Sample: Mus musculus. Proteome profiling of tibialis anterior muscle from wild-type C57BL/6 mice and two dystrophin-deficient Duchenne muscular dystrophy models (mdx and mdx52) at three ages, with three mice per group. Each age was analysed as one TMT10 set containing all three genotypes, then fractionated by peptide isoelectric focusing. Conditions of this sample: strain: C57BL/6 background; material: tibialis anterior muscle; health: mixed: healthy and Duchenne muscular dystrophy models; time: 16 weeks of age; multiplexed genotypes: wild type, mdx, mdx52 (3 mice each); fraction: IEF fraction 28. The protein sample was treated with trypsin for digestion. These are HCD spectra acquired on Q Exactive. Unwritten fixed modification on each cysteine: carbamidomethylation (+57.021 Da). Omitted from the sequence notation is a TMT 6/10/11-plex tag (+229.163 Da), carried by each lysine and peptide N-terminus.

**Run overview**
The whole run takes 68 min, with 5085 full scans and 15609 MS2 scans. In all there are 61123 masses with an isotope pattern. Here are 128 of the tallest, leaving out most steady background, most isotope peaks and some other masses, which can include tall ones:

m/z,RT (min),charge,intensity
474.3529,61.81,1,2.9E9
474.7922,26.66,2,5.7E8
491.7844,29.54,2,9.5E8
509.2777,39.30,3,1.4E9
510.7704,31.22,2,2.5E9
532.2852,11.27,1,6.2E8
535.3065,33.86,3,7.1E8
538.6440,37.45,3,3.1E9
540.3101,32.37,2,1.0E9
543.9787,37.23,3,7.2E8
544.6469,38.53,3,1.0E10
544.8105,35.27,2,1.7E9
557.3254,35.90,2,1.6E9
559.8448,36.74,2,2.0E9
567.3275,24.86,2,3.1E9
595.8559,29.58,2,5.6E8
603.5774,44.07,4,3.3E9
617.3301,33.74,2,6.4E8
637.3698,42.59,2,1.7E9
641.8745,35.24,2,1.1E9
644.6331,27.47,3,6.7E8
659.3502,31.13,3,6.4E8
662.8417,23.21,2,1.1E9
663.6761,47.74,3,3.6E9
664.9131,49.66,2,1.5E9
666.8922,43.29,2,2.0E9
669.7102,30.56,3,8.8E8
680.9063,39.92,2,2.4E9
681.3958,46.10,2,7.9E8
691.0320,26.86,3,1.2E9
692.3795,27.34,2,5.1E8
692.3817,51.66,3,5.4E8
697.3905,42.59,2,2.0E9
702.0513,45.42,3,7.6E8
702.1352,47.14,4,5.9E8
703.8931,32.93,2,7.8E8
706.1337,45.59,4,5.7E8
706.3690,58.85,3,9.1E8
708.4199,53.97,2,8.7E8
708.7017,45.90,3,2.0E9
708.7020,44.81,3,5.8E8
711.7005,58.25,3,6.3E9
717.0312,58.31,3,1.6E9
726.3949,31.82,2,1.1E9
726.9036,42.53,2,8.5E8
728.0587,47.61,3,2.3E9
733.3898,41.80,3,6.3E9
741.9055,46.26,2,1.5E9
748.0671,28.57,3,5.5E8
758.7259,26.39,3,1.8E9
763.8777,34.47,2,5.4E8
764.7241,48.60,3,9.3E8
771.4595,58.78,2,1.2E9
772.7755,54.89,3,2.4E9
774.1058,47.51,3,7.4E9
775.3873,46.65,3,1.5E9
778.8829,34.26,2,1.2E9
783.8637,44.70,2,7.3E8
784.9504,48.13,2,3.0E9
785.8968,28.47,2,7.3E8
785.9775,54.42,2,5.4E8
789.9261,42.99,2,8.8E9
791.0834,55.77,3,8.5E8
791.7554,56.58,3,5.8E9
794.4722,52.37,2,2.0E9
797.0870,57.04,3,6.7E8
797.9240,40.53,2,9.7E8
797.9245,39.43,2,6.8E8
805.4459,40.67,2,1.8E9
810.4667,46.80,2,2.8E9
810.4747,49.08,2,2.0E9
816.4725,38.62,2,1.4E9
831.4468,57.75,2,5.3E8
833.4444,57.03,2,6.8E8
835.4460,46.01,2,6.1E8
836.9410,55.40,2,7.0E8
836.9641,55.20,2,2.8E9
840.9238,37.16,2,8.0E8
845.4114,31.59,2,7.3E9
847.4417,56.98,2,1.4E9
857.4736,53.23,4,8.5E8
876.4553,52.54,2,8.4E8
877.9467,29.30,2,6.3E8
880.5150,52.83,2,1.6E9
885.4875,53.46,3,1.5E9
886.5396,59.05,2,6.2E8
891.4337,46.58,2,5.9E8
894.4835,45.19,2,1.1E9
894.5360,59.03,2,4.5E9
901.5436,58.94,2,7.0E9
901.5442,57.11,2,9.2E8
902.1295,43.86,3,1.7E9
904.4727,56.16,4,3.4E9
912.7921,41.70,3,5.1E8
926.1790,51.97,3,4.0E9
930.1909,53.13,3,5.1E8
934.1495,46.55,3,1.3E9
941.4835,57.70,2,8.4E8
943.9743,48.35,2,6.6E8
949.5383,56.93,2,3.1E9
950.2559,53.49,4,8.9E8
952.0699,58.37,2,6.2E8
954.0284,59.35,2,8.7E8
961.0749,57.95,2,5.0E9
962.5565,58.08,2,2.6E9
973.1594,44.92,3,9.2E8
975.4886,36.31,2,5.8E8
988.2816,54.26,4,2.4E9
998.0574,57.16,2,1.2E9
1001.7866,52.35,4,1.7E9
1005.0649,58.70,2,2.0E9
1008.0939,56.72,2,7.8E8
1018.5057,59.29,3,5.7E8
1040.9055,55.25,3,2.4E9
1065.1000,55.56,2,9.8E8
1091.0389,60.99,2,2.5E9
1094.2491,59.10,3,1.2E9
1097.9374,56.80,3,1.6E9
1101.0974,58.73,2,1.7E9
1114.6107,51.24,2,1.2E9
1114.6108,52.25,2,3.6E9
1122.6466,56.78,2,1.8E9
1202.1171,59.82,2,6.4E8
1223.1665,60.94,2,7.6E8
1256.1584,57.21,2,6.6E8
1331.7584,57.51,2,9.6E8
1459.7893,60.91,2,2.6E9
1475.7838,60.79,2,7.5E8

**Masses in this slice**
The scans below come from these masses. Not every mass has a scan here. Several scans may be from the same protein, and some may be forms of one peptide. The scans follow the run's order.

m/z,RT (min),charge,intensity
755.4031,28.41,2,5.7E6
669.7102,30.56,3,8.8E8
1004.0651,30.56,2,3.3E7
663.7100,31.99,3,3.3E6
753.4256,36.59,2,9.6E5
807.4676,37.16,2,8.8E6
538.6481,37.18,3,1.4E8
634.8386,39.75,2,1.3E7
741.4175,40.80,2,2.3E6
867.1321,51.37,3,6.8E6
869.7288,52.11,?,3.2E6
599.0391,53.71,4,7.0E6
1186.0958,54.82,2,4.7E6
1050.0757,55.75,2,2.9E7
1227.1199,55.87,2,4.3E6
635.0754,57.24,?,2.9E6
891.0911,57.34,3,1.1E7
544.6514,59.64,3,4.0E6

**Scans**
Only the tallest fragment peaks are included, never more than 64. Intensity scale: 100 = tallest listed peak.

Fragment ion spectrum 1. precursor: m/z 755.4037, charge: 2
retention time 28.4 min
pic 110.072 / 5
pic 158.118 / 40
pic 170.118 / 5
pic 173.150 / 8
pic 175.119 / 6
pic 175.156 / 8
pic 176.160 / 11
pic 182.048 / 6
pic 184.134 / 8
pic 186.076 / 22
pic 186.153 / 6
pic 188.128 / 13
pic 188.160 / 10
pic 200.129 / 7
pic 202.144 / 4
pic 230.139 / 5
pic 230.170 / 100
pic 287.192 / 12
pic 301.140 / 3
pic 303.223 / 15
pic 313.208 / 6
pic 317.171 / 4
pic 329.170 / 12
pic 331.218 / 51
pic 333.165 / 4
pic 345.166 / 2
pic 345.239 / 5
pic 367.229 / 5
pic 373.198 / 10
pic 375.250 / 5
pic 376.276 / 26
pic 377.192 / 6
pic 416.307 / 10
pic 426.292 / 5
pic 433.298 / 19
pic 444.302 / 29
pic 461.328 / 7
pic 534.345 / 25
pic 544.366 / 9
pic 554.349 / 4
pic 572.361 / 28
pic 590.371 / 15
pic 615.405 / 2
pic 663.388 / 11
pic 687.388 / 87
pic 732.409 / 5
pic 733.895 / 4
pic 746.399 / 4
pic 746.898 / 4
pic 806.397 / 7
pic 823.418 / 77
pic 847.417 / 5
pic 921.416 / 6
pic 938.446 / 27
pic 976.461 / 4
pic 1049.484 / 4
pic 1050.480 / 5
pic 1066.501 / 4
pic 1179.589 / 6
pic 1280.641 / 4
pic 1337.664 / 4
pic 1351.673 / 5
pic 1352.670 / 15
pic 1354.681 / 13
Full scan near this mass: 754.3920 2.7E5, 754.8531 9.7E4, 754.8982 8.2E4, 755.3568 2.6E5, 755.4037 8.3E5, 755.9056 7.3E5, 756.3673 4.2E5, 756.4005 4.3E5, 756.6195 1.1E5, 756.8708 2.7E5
Matched peaks:
ion	m/z
y1 +K	376.28
y2 +G	433.30
y3 +T	534.35
y4 +E	663.39
y5 +C	823.42
y6 +N[Deamidated]	938.45
y7 +Q	1066.50
y8 +L	1179.59
b1 +T	331.22
b2 +L	444.30
b3 +Q	572.36
b4 +N[Deamidated]	687.39
b5 +C	847.42
b6 +E	976.46
y5-17	806.40
y6-17	921.42
y7-17	1049.48
b2-18	426.29
b3-18	554.35
a1	303.22
a2	416.31
a3	544.37
prec-18^2	746.40
whole tag	230.17
prec-18^2 M+1	746.90
y7-17 M+1	1050.48
Candidate sequences:
1. TLQN[Deamidated]CETGK (99%)

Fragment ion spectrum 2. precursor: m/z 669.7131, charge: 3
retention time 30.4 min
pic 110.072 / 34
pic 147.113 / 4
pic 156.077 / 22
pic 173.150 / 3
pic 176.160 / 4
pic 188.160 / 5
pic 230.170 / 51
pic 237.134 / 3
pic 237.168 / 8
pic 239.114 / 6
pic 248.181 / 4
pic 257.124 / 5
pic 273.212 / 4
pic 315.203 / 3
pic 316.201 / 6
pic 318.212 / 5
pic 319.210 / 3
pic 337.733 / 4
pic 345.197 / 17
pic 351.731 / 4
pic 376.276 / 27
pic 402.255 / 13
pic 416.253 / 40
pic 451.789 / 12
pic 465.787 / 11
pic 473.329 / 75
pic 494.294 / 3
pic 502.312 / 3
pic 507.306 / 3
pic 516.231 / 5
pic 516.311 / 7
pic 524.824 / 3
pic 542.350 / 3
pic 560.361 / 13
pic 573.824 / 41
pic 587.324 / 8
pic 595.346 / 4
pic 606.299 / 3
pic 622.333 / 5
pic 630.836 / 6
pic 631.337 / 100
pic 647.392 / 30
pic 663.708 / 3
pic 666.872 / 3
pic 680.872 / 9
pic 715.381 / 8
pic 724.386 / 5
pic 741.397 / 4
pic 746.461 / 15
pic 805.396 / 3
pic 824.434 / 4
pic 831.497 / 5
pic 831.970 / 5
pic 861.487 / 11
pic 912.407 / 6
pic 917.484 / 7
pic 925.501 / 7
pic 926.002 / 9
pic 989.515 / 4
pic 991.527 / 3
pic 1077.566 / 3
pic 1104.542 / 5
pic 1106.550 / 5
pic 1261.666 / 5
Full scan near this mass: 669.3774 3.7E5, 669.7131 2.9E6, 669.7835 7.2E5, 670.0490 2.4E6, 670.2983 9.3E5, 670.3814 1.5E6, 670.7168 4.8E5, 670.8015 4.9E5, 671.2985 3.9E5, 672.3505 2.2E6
Matched peaks:
ion	m/z
y1 +K	376.28
y2 +P	473.33
y2^2	237.17
y3 +S	560.36
y4 +S	647.39
y5 +V	746.46
y6 +D	861.49
y8 +TD	1077.57
y11^2 +KEV	831.97
b1 +D	345.20
b2^2 +K	351.73
b3 +E	831.50
b3^2	416.25
b4^2 +V	465.79
b5^2 +T	516.31
b6^2 +D	573.82
b7 +D	1261.67
b7^2	631.34
b8^2 +V	680.87
b9^2 +S	724.39
y3-18	542.35
b5-18^2	507.31
b7-18^2	622.33
b9-18^2	715.38
prec-18^3	663.71
whole tag	230.17
Candidate sequences:
1. DKEVTDDVSSPK (99%)

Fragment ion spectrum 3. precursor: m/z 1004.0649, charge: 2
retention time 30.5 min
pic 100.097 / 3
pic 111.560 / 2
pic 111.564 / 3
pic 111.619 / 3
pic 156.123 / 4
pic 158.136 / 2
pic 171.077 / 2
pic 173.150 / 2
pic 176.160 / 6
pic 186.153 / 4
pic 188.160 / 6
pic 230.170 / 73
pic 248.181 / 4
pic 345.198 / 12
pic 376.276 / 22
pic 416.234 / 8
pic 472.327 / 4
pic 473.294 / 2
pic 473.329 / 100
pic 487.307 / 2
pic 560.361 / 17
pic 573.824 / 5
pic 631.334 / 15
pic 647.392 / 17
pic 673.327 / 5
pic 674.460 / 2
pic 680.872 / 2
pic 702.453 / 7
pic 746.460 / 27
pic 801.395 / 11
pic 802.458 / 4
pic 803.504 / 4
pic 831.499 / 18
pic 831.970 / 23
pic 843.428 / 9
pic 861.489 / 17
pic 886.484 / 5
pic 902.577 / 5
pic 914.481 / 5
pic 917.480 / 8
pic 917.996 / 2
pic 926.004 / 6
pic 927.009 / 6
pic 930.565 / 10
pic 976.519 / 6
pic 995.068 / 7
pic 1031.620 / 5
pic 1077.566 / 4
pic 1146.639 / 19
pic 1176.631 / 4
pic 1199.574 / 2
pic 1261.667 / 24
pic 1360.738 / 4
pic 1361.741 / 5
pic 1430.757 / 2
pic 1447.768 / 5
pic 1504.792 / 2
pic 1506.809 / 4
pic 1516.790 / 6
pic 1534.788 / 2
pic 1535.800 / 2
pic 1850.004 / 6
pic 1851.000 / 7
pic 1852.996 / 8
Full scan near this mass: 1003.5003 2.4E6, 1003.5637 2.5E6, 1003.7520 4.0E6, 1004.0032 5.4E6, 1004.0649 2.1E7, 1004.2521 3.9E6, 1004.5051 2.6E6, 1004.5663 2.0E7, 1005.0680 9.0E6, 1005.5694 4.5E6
The same neutral mass as scan 2, in a different charge state and at about the same time. Shared peaks include scan 2's y1, y2, y3, y4, y5, y6, y8 and y11^2.
Matched peaks:
ion	m/z
y1 +K	376.28
y2 +P	473.33
y3 +S	560.36
y4 +S	647.39
y5 +V	746.46
y6 +D	861.49
y7 +D	976.52
y8 +T	1077.57
y9 +V	1176.63
y11^2 +KE	831.97
b1 +D	345.20
b2 +K	702.45
b3 +E	831.50
b4 +V	930.57
b5 +T	1031.62
b6 +D	1146.64
b6^2	573.82
b7 +D	1261.67
b7^2	631.33
b8 +V	1360.74
b8^2	680.87
b9 +S	1447.77
b10 +S	1534.79
b10-18	1516.79
a2	674.46
a3	803.50
a4	902.58
a10	1506.81
prec-18^2	995.07
int. KE	487.31
whole tag	230.17
b8 M+1	1361.74
b10 M+1	1535.80
Candidate sequences:
1. DKEVTDDVSSPK (99%)

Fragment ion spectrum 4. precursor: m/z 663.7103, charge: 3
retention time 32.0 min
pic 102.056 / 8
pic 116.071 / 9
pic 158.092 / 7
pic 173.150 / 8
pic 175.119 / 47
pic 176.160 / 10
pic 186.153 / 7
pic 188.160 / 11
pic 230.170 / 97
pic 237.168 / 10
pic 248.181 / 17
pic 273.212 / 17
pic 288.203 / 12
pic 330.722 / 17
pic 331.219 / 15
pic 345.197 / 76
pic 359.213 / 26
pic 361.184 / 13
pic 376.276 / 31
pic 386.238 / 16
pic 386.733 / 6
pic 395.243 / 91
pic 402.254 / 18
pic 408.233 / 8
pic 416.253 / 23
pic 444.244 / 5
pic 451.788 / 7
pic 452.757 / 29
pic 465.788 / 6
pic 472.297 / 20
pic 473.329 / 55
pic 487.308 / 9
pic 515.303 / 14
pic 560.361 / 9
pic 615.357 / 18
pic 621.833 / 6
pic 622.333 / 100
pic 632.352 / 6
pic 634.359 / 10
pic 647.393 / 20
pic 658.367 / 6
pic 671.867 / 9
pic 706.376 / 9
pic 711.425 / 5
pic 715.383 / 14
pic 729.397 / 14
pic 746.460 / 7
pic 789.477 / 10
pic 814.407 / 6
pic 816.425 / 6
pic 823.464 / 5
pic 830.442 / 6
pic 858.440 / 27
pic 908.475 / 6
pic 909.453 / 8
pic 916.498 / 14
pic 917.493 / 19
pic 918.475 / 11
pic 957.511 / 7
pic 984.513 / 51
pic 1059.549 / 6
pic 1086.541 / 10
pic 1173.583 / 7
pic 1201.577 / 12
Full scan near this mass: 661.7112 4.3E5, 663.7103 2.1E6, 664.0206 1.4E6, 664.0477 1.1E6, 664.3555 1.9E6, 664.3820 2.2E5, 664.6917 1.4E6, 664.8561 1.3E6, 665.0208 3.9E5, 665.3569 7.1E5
Matched peaks:
ion	m/z
y1 +K	376.28
y2 +P	473.33
y2^2	237.17
y3 +S	560.36
y4 +S	647.39
y5 +V	746.46
y8 +TD[Dehydrated]D	1059.55
b1 +D	345.20
b3^2 +KE	416.25
b4^2 +V	465.79
b7^2 +TD[Dehydrated]D	622.33
b8^2 +V	671.87
b9^2 +S	715.38
b9-18^2	706.38
Imm-E	102.06
whole tag	230.17
Candidate sequences:
1. DKEVTD[Dehydrated]DVSSPK (40%)
2. DKEVTDD[Dehydrated]VSSPK (40%)
3. DKEVT[Dehydrated]DDVSSPK (5%)
Localization is not certain.

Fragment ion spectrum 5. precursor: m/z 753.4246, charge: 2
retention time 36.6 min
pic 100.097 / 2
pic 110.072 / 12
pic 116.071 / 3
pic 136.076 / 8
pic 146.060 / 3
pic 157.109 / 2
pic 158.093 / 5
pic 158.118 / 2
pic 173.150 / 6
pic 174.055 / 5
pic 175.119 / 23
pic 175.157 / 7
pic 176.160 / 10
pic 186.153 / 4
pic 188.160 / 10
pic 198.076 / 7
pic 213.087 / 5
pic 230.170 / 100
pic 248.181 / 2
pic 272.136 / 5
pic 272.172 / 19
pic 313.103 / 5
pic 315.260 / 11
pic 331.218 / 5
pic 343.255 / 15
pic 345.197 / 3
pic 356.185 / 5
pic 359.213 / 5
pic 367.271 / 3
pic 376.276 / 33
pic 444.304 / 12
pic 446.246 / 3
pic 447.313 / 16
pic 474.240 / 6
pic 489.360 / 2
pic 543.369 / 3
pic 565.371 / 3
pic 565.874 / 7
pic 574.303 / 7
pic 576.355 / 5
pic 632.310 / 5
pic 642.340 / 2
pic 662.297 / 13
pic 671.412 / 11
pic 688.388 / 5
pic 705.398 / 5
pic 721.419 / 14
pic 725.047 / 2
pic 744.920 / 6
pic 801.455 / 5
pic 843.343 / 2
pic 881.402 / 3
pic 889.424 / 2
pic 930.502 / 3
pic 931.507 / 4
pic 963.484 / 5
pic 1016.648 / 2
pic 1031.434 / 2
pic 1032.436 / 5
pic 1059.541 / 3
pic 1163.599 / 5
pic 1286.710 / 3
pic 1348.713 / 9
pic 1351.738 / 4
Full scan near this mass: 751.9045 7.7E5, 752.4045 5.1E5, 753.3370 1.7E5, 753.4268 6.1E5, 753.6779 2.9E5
Matched peaks:
ion	m/z
y1 +K	376.28
y2 +A	447.31
y3 +E	576.36
y4 +E	705.40
y6 +EE	963.48
y8 +TV	1163.60
b1 +L	343.26
b2 +T	444.30
b3 +V	543.37
b5 +EE	801.46
b6 +E	930.50
b7 +E	1059.54
a1	315.26
prec-17^2	744.92
whole tag	230.17
Candidate sequences:
1. LTVEEEEAK (99%)

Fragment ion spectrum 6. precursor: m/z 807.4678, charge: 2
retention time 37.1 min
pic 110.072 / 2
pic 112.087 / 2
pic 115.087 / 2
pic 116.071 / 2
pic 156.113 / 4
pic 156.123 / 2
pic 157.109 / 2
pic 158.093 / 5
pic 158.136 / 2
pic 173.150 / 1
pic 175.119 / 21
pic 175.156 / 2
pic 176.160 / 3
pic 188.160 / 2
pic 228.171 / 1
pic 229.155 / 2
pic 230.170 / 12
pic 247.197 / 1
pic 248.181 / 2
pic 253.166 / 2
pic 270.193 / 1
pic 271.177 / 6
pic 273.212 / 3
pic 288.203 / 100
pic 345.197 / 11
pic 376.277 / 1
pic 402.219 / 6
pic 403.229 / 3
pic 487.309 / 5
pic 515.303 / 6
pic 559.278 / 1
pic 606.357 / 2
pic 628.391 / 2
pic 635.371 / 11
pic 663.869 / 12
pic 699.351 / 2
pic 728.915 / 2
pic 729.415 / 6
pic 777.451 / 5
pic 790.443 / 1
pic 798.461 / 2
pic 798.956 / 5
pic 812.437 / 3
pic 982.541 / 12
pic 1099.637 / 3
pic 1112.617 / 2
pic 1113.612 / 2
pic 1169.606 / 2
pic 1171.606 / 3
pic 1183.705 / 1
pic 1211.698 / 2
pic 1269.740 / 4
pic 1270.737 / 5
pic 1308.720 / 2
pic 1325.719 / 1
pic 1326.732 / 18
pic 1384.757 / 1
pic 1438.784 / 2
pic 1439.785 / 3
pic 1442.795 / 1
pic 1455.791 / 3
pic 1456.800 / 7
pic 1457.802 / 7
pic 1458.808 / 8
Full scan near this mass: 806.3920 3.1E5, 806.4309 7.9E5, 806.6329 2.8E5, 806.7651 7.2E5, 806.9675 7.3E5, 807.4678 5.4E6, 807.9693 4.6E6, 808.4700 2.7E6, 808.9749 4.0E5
Matched peaks:
ion	m/z
y1 +R	175.12
y2 +L	288.20
y3 +D	403.23
y7	1099.64
y9 +GI	1269.74
y9^2	635.37
b1 +D	345.20
b2 +G	402.22
b3 +I	515.30
b4 +I	628.39
b7 +D[Dehydrated]KE	1211.70
b7^2	606.36
b8 +D	1326.73
b8^2	663.87
y1-18	157.11
y1-17	158.09
y2-18	270.19
y2-17	271.18
b8-18	1308.72
a3	487.31
a7	1183.71
prec-18^2	798.46
prec-17^2	798.96
int. D[Dehydrated]KED	699.35
Imm-R-17	112.09
whole tag	230.17
y9 M+1	1270.74
Candidate sequences:
1. DGIID[Dehydrated]KEDLR (75%)
2. DGIIDKE[Dehydrated]DLR (10%)
Localization is not certain.

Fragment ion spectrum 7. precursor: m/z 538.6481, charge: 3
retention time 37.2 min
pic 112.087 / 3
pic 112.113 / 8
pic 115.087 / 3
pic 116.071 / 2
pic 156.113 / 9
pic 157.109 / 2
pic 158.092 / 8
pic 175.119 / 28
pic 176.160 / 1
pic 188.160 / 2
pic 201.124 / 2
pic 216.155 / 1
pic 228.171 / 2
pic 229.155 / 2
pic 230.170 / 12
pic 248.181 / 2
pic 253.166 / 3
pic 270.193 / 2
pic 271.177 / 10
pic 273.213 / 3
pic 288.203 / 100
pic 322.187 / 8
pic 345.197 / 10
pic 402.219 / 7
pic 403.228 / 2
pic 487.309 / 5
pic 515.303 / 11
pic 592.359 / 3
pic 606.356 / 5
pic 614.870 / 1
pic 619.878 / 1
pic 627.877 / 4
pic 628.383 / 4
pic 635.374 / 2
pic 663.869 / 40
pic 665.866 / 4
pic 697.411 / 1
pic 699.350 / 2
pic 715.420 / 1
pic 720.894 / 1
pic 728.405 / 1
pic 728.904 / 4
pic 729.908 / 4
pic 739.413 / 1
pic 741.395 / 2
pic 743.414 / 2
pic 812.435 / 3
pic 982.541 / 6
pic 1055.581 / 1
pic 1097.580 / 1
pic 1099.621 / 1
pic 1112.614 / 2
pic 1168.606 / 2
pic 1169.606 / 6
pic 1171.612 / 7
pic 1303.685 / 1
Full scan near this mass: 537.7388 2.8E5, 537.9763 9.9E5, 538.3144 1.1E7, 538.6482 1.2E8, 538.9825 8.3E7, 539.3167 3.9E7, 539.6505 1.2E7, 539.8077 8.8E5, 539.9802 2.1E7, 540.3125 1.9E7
Matched peaks:
ion	m/z
y1 +R	175.12
y2 +L	288.20
y3 +D	403.23
y7	1099.62
y9^2 +GI	635.37
b1 +D	345.20
b2 +G	402.22
b3 +I	515.30
b4 +I	628.38
b5 +D	743.41
b7^2 +KE[Dehydrated]	606.36
b8^2 +D	663.87
y1-18	157.11
y1-17	158.09
y2-18	270.19
y2-17	271.18
a3	487.31
a5	715.42
int. IDKE[Dehydrated]	697.41
int. DKE[Dehydrated]D	699.35
Imm-R-17	112.09
whole tag	230.17
Candidate sequences:
1. DGIIDKE[Dehydrated]DLR (65%)
2. DGIID[Dehydrated]KEDLR (20%)
3. DGIIDKED[Dehydrated]LR (5%)
Localization is not certain.

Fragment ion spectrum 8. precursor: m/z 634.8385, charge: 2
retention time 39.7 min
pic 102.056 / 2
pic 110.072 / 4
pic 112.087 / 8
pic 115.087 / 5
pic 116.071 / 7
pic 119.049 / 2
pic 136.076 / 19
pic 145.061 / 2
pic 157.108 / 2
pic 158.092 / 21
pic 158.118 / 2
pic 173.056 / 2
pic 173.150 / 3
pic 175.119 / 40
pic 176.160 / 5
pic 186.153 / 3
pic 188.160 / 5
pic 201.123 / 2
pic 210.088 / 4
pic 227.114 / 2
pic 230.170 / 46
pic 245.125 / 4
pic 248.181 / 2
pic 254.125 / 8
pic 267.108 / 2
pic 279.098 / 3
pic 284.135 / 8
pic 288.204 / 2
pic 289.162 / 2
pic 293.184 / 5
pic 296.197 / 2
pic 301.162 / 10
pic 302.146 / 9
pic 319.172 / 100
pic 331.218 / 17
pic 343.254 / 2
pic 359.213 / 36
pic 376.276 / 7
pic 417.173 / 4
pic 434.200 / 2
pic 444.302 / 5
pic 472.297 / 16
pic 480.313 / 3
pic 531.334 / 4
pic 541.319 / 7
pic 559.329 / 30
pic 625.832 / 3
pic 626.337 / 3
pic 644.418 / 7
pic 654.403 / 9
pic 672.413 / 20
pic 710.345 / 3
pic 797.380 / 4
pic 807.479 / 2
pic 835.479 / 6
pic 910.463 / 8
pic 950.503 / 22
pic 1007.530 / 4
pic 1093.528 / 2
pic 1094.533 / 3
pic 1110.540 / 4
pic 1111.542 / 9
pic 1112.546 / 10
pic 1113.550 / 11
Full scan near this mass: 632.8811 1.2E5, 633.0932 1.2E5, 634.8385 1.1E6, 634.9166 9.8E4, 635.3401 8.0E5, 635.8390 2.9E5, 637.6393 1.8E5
Matched peaks:
ion	m/z
y1 +R	175.12
y3 +GS	319.17
y4 +D	434.20
y6 +LY	710.35
y7 +S	797.38
y8 +L	910.46
b1 +E	359.21
b2 +L	472.30
b3 +S	559.33
b4 +L	672.41
b5 +Y	835.48
b6 +D	950.50
b7 +G	1007.53
y1-18	157.11
y1-17	158.09
y2-17	245.13
y3-18	301.16
y3-17	302.15
y4-17	417.17
b3-18	541.32
b4-18	654.40
a1	331.22
a2	444.30
a3	531.33
a4	644.42
a5	807.48
prec-18^2	625.83
int. GS	145.06
int. DG	173.06
int. LS	201.12
int. YD	279.10
Imm-E	102.06
Imm-R-17	112.09
Imm-Y	136.08
whole tag	230.17
prec-18^2 M+1	626.34
Candidate sequences:
1. ELSLYDGSR (99%)

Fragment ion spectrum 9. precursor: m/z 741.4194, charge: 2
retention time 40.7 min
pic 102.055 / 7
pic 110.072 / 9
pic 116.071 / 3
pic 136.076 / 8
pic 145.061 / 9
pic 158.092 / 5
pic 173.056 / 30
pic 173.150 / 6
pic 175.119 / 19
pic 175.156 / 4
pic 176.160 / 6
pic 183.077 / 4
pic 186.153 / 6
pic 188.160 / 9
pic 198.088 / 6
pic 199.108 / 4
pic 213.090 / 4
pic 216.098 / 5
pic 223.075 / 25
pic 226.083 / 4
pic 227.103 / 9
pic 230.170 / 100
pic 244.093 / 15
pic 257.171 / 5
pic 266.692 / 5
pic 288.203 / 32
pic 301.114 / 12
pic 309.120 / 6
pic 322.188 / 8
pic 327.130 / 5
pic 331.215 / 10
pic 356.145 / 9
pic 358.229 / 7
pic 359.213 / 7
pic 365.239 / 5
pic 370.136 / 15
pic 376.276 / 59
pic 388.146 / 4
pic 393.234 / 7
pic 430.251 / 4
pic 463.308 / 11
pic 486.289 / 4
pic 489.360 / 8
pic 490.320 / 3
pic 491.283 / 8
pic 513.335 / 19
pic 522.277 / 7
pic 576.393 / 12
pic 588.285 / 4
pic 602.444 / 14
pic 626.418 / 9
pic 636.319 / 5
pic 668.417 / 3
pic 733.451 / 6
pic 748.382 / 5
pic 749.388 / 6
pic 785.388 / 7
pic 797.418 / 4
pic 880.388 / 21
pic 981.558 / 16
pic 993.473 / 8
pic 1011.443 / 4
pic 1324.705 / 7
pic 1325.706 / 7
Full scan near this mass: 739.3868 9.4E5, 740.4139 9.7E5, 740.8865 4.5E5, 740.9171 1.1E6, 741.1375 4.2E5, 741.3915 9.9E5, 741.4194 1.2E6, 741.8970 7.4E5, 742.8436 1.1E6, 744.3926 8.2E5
Matched peaks:
ion	m/z
y1 +K	376.28
y2 +I	489.36
y3 +L	602.44
b1 +Y	393.23
b2 +E	522.28
b3 +N	636.32
b5 +ED	880.39
b6 +L	993.47
a1	365.24
Imm-E	102.06
Imm-Y	136.08
whole tag	230.17
Candidate sequences:
1. YENEDLIK (99%)

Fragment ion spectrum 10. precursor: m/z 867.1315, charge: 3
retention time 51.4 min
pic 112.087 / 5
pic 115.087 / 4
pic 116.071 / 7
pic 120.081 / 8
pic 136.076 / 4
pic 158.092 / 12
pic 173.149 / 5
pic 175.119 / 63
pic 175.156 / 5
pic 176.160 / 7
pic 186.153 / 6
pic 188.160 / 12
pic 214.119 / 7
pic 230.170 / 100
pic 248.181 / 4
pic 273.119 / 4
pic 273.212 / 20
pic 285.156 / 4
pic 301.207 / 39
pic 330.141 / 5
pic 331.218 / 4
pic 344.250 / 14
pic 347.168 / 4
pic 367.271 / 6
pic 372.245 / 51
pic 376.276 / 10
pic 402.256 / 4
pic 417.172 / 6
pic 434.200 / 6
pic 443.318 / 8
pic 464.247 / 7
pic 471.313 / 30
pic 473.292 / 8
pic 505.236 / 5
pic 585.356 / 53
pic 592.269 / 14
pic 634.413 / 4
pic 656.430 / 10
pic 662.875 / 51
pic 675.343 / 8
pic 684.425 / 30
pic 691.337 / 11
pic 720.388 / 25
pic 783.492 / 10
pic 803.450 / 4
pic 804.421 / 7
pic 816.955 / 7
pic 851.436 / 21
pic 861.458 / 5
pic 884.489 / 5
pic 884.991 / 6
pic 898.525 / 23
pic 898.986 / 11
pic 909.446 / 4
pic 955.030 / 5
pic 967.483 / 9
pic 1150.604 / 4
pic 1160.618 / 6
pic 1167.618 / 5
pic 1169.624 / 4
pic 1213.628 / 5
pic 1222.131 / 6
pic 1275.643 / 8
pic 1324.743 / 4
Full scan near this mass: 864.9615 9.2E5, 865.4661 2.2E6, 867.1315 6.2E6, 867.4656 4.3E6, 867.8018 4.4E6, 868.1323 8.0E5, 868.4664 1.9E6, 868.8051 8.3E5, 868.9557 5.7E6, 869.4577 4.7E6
Matched peaks:
ion	m/z
y1 +R	175.12
y3 +GD	347.17
y4 +S	434.20
y5 +A	505.24
y6 +S	592.27
y7 +V	691.34
y8 +I	804.42
y9 +Y	967.48
y10 +K	1324.74
y10^2	662.88
y11^2 +D	720.39
y13^2 +FD	851.44
b1 +A	301.21
b2 +A	372.25
b3 +V	471.31
b4 +N	585.36
b5 +V	684.43
b6 +V	783.49
b7 +D	898.53
b9 +FD	1160.62
b10 +D	1275.64
b11^2 +K	816.96
b13^2 +YI	955.03
y1-17	158.09
y2-17	273.12
y3-17	330.14
y4-17	417.17
a1	273.21
a2	344.25
a3	443.32
a5	656.43
prec-17^3	861.46
int. VN	214.12
int. AVN	285.16
int. DK	473.29
int. KYI	634.41
Imm-R-17	112.09
Imm-F	120.08
Imm-Y	136.08
whole tag	230.17
Candidate sequences:
1. AAVNVVDFDDKYIVSASGDR (99%)

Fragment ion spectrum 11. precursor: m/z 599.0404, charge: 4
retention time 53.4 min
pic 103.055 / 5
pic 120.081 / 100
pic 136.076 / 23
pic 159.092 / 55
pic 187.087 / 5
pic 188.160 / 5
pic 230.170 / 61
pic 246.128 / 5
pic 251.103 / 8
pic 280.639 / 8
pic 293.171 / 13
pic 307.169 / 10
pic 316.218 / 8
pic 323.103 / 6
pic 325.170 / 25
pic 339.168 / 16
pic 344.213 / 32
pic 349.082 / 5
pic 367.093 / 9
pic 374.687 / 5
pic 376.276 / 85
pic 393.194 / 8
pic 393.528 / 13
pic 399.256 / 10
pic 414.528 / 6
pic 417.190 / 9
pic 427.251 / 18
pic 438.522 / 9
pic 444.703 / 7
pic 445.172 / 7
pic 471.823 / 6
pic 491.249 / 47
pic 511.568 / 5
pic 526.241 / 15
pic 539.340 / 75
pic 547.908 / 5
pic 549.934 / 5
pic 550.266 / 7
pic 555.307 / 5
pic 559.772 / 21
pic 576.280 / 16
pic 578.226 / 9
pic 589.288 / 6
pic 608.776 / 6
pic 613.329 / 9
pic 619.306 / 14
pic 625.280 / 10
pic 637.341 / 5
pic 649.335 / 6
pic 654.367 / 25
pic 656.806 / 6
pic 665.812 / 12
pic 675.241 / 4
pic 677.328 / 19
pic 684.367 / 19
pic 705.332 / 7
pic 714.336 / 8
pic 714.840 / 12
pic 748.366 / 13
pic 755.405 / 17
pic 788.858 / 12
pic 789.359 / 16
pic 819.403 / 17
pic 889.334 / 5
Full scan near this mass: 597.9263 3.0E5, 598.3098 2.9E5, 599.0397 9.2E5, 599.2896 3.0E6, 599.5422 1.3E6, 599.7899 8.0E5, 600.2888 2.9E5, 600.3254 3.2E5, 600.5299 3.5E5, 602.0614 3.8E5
Matched peaks:
ion	m/z
y1 +K	376.28
y2 +Y	539.34
y3 +D	654.37
y10^2	665.81
y11^2 +P	714.34
b1 +N	344.21
b2 +M[Oxidation]	491.25
b3 +W	677.33
b4 +A	748.37
b5 +A	819.40
y3-17	637.34
y9-17^2	608.78
y10-18^2	656.81
y11-18^2	705.33
b2-64	427.25
b3-64	613.33
b4-64	684.37
b5-64	755.41
a1	316.22
a3	649.34
Imm-F	120.08
Imm-Y	136.08
Imm-W	159.09
whole tag	230.17
y11^2 M+1	714.84
Candidate sequences:
1. NM[Oxidation]WAAFPPDVGGNVDYK and a potassium ion in place of a proton (+37.956 Da), position not fixed by the fragments (90%)

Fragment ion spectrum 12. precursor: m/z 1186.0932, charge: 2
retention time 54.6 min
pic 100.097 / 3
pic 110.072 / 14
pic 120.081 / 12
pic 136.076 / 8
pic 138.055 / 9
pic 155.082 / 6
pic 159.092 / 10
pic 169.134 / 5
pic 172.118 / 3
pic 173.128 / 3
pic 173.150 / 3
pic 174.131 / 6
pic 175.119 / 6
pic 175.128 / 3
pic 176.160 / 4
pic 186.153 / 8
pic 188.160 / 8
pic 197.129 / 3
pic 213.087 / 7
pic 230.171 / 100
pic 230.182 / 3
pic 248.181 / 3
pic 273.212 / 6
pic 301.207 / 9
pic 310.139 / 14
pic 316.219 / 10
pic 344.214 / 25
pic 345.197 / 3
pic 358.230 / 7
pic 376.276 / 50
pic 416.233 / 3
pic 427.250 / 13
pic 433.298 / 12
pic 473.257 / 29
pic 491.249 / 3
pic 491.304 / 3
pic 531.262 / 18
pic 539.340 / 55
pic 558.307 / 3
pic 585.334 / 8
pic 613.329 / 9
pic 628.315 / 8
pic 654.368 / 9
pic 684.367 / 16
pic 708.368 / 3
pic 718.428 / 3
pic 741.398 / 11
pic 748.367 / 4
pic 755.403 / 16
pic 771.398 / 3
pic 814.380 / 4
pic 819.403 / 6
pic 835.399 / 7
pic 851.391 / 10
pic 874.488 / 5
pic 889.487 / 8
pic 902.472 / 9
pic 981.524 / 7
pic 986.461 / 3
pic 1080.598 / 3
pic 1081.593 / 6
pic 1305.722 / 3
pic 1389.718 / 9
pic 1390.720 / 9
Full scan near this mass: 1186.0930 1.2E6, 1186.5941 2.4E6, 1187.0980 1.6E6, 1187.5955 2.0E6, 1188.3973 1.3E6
Matched peaks:
ion	m/z
y1 +K	376.28
y2 +Y	539.34
y3 +D	654.37
y7	981.52
y8 +V	1080.60
y11 +PPD	1389.72
b1 +N	344.21
b2 +M[Oxidation]	491.25
b5 +W[Oxidation]AA	835.40
b2-64	427.25
b5-64	771.40
a1	316.22
int. PPD	310.14
Imm-F	120.08
Imm-Y	136.08
Imm-W	159.09
whole tag	230.17
y11 M+1	1390.72
Candidate sequences:
1. NM[Oxidation]W[Oxidation]AAFPPDVGGNVDYK (40%)
2. NM[Oxidation]WAAFP[Oxidation]PDVGGNVDYK (5%)
3. NM[Oxidation]WAAFPP[Oxidation]DVGGNVDYK (5%)
Localization is not certain.

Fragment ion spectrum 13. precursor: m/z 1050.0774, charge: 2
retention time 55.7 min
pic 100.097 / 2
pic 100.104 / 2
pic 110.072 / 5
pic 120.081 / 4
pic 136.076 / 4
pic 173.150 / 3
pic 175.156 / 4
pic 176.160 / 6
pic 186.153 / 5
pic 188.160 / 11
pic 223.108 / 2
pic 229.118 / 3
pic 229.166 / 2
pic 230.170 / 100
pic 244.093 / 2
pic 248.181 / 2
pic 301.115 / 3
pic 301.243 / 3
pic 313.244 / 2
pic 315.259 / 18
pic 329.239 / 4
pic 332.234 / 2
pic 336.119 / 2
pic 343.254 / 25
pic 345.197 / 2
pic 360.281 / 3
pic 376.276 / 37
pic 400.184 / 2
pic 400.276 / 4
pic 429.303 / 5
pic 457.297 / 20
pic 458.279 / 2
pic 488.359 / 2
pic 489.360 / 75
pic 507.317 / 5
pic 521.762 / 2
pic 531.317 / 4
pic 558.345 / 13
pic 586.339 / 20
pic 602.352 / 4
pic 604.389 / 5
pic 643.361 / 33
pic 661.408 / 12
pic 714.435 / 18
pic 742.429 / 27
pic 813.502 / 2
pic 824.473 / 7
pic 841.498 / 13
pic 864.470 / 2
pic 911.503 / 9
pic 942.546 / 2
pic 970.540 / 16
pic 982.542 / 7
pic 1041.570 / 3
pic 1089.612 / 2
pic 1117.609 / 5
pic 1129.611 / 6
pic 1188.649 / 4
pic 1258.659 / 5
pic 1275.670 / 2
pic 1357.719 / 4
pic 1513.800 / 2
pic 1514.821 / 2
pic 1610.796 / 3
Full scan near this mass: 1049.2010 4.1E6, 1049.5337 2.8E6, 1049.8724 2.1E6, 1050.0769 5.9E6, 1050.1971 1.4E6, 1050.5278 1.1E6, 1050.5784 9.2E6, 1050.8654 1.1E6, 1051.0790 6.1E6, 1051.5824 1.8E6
Matched peaks:
ion	m/z
y1 +K	376.28
y2 +L	489.36
y3 +D	604.39
y4 +G	661.41
y5 +Y	824.47
y6 +S	911.50
y7 +A	982.54
y8 +F	1129.61
y9 +E	1258.66
y10 +V	1357.72
y12 +GV	1513.80
b1 +L	343.25
b2 +N	457.30
b3 +E	586.34
b4 +G	643.36
b5 +V	742.43
b6 +V	841.50
b7 +E	970.54
b8 +F	1117.61
b9 +A	1188.65
b10 +S	1275.67
b13 +YGD	1610.80
a1	315.26
a2	429.30
a3	558.35
a5	714.44
a6	813.50
a7	942.55
a8	1089.61
prec-17^2	1041.57
int. VE	229.12
int. NE	244.09
int. NEG	301.12
int. YGD	336.12
int. NEGV	400.18
Imm-F	120.08
Imm-Y	136.08
whole tag	230.17
Candidate sequences:
1. LNEGVVEFASYGDLK (99%)

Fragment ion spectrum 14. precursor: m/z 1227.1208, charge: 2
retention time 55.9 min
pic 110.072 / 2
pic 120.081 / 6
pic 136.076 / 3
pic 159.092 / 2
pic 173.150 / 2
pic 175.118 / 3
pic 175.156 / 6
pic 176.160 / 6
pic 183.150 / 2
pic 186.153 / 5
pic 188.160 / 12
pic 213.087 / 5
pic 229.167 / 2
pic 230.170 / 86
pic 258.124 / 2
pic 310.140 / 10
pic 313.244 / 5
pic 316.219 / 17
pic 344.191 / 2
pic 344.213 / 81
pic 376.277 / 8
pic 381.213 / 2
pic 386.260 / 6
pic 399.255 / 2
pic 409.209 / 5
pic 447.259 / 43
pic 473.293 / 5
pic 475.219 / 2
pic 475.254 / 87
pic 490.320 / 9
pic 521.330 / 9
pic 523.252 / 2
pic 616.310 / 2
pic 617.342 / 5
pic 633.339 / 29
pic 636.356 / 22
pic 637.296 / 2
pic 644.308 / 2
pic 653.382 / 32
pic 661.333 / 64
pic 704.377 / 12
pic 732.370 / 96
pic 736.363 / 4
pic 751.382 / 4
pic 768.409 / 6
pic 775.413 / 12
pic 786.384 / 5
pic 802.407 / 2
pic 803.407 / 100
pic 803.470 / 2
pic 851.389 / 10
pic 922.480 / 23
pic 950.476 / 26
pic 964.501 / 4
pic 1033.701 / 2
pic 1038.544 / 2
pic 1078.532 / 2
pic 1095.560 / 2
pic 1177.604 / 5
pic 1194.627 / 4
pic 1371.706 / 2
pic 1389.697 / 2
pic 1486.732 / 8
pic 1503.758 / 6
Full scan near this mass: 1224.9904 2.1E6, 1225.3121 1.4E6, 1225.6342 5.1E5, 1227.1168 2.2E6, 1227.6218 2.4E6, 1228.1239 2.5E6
Matched peaks:
ion	m/z
y2 +KN	490.32
y3 +Y	653.38
y4 +D	768.41
y7 +GNV	1038.54
y8 +G	1095.56
y9 +V	1194.63
y12 +PPD	1503.76
b1 +N	344.21
b2 +M	475.25
b3 +W	661.33
b4 +A	732.37
b5 +A	803.41
b6 +F	950.48
y2-17	473.29
y3-17	636.36
y4-17	751.38
y6-17	964.50
y8-17	1078.53
y9-17	1177.60
y11-17	1389.70
y12-17	1486.73
b3-17	644.31
b5-17	786.38
a1	316.22
a2	447.26
a3	633.34
a4	704.38
a5	775.41
a6	922.48
int. PD	213.09
int. WA	258.12
int. PPD	310.14
int. PPDV	409.21
int. YK	521.33
int. PPDVGG	523.25
Imm-F	120.08
Imm-Y	136.08
Imm-W	159.09
whole tag	230.17
Candidate sequences:
1. NMWAAFPPDVGGNVDYKN (99%)

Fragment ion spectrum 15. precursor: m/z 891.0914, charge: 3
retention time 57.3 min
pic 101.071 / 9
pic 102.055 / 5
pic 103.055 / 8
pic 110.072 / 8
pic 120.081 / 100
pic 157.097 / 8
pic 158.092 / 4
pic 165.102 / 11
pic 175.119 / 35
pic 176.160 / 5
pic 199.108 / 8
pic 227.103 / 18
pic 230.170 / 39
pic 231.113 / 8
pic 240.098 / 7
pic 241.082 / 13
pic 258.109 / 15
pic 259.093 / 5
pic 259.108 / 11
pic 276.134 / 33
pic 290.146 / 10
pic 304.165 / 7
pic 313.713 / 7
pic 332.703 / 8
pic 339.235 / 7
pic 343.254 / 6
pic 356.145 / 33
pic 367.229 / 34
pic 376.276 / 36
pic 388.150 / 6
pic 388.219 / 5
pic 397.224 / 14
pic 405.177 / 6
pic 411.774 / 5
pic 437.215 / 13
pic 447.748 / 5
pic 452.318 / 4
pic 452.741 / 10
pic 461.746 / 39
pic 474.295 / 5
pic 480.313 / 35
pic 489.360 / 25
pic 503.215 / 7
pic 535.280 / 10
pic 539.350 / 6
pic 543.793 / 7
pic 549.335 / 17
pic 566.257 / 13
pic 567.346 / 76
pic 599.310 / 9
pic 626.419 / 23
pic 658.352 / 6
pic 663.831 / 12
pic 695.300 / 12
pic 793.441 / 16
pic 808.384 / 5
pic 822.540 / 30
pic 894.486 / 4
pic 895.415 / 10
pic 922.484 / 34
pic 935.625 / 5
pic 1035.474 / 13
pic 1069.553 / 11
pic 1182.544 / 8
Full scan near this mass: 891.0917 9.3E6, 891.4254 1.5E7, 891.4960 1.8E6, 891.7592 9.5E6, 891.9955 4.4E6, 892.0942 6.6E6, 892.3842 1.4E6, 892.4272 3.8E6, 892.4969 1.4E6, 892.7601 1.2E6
Matched peaks:
ion	m/z
y1 +R	175.12
y2 +D	290.15
y3 +F	437.22
y4 +E	566.26
y5 +E	695.30
y6 +I	808.38
y7 +S	895.42
b1 +H	367.23
b2 +L	480.31
b3 +S	567.35
b4^2 +P	332.70
b5 +E	793.44
b5^2	397.22
b6 +E	922.48
b6^2	461.75
b7 +F	1069.55
b7^2	535.28
b8^2 +Q	599.31
b9^2 +E	663.83
y1-17	158.09
y9-64	1035.47
y10-64	1182.54
b3-18	549.34
b5-18^2	388.22
b6-18^2	452.74
a1	339.24
a2	452.32
a3	539.35
a6	894.49
int. PE-28	199.11
int. PE	227.10
int. QE-18	240.10
int. EE-18	241.08
int. QE	258.11
int. EE	259.09
int. FQ	276.13
int. VFG	304.17
int. PEE	356.15
int. EFQ	405.18
int. PEEF	503.22
Imm-Q	101.07
Imm-E	102.06
Imm-H	110.07
Imm-F	120.08
whole tag	230.17
Candidate sequences:
1. HLSPEEFQEVFGM[Oxidation]SIEEFDR (99%)

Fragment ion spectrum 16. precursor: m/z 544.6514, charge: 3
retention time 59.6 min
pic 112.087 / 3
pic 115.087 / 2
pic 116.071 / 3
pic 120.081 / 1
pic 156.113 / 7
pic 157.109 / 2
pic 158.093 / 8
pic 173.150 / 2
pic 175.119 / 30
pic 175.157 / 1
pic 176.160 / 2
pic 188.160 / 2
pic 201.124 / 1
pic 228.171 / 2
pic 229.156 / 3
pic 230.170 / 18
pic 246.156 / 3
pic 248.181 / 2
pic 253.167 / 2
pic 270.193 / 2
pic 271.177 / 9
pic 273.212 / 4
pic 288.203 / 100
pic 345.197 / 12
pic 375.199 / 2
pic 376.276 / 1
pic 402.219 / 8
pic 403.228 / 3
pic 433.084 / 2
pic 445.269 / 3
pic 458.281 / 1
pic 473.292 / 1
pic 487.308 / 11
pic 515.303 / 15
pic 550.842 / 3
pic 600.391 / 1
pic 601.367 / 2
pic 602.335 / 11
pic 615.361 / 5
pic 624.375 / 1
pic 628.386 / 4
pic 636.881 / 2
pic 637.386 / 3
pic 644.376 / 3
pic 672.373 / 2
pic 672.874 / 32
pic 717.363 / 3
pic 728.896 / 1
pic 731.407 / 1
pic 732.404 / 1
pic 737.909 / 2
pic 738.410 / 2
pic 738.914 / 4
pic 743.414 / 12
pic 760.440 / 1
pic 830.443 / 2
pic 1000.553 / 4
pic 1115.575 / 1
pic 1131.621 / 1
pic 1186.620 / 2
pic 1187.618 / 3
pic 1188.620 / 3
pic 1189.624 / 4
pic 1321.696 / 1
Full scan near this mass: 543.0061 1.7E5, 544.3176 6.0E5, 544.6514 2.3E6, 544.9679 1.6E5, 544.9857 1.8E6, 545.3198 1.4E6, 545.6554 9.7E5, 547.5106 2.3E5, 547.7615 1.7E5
Matched peaks:
ion	m/z
y1 +R	175.12
y2 +L	288.20
y3 +D	403.23
y5^2 +KE	445.27
y9^2	644.38
b1 +D	345.20
b2 +G	402.22
b3 +I	515.30
b4 +I	628.39
b5 +D	743.41
b6^2 +K	550.84
b7^2 +E	615.36
b8^2 +D	672.87
y1-18	157.11
y1-17	158.09
y2-18	270.19
y2-17	271.18
a3	487.31
a4	600.39
int. DK	473.29
int. DKE	602.34
int. DKED	717.36
Imm-R-17	112.09
whole tag	230.17
Candidate sequences:
1. DGIIDKEDLR (99%)

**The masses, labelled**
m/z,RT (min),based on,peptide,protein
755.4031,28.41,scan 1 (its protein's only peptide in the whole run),TLQN[Deamidated]CETGK,Macrod1 (rests on one peptide)
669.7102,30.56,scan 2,DKEVTDDVSSPK,Trdn
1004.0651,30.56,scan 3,DKEVTDDVSSPK,Trdn
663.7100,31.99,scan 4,DKEVTD[Dehydrated]DVSSPK (site uncertain),Trdn
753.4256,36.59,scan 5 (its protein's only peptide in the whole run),LTVEEEEAK,Slc8a3 (rests on one peptide)
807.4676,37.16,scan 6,DGIID[Dehydrated]KEDLR (site uncertain),Myl11
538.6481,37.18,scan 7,DGIIDKE[Dehydrated]DLR (site uncertain),Myl11
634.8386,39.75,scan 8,ELSLYDGSR,Vwa8
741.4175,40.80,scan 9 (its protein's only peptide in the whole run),YENEDLIK,Ccdc25 (rests on one peptide)
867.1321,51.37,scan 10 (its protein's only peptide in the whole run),AAVNVVDFDDKYIVSASGDR,Btrc (or a close relative) (rests on one peptide)
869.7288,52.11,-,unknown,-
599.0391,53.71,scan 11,NM[Oxidation]WAAFPPDVGGNVDYK + a potassium ion in place of a proton (+37.956 Da) (site open),Myl11
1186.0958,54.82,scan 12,NM[Oxidation]W[Oxidation]AAFPPDVGGNVDYK (only a guess),"Myl11, if the peptide is right"
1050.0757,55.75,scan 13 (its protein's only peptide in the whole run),LNEGVVEFASYGDLK,Srsf5 (rests on one peptide)
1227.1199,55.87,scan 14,NMWAAFPPDVGGNVDYKN,Myl11
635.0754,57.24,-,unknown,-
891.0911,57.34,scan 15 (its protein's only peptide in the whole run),HLSPEEFQEVFGM[Oxidation]SIEEFDR,Ablim2 (rests on one peptide)
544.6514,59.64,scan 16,DGIIDKEDLR,Myl11

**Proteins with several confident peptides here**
- Scans 6, 7, 11, 14 and 16: 3 peptides of Myosin regulatory light chain 11 (Myl11, P97457). These scans cover residues 42-51 and 138-155 of its 169 residues. Scan 12 may belong here too.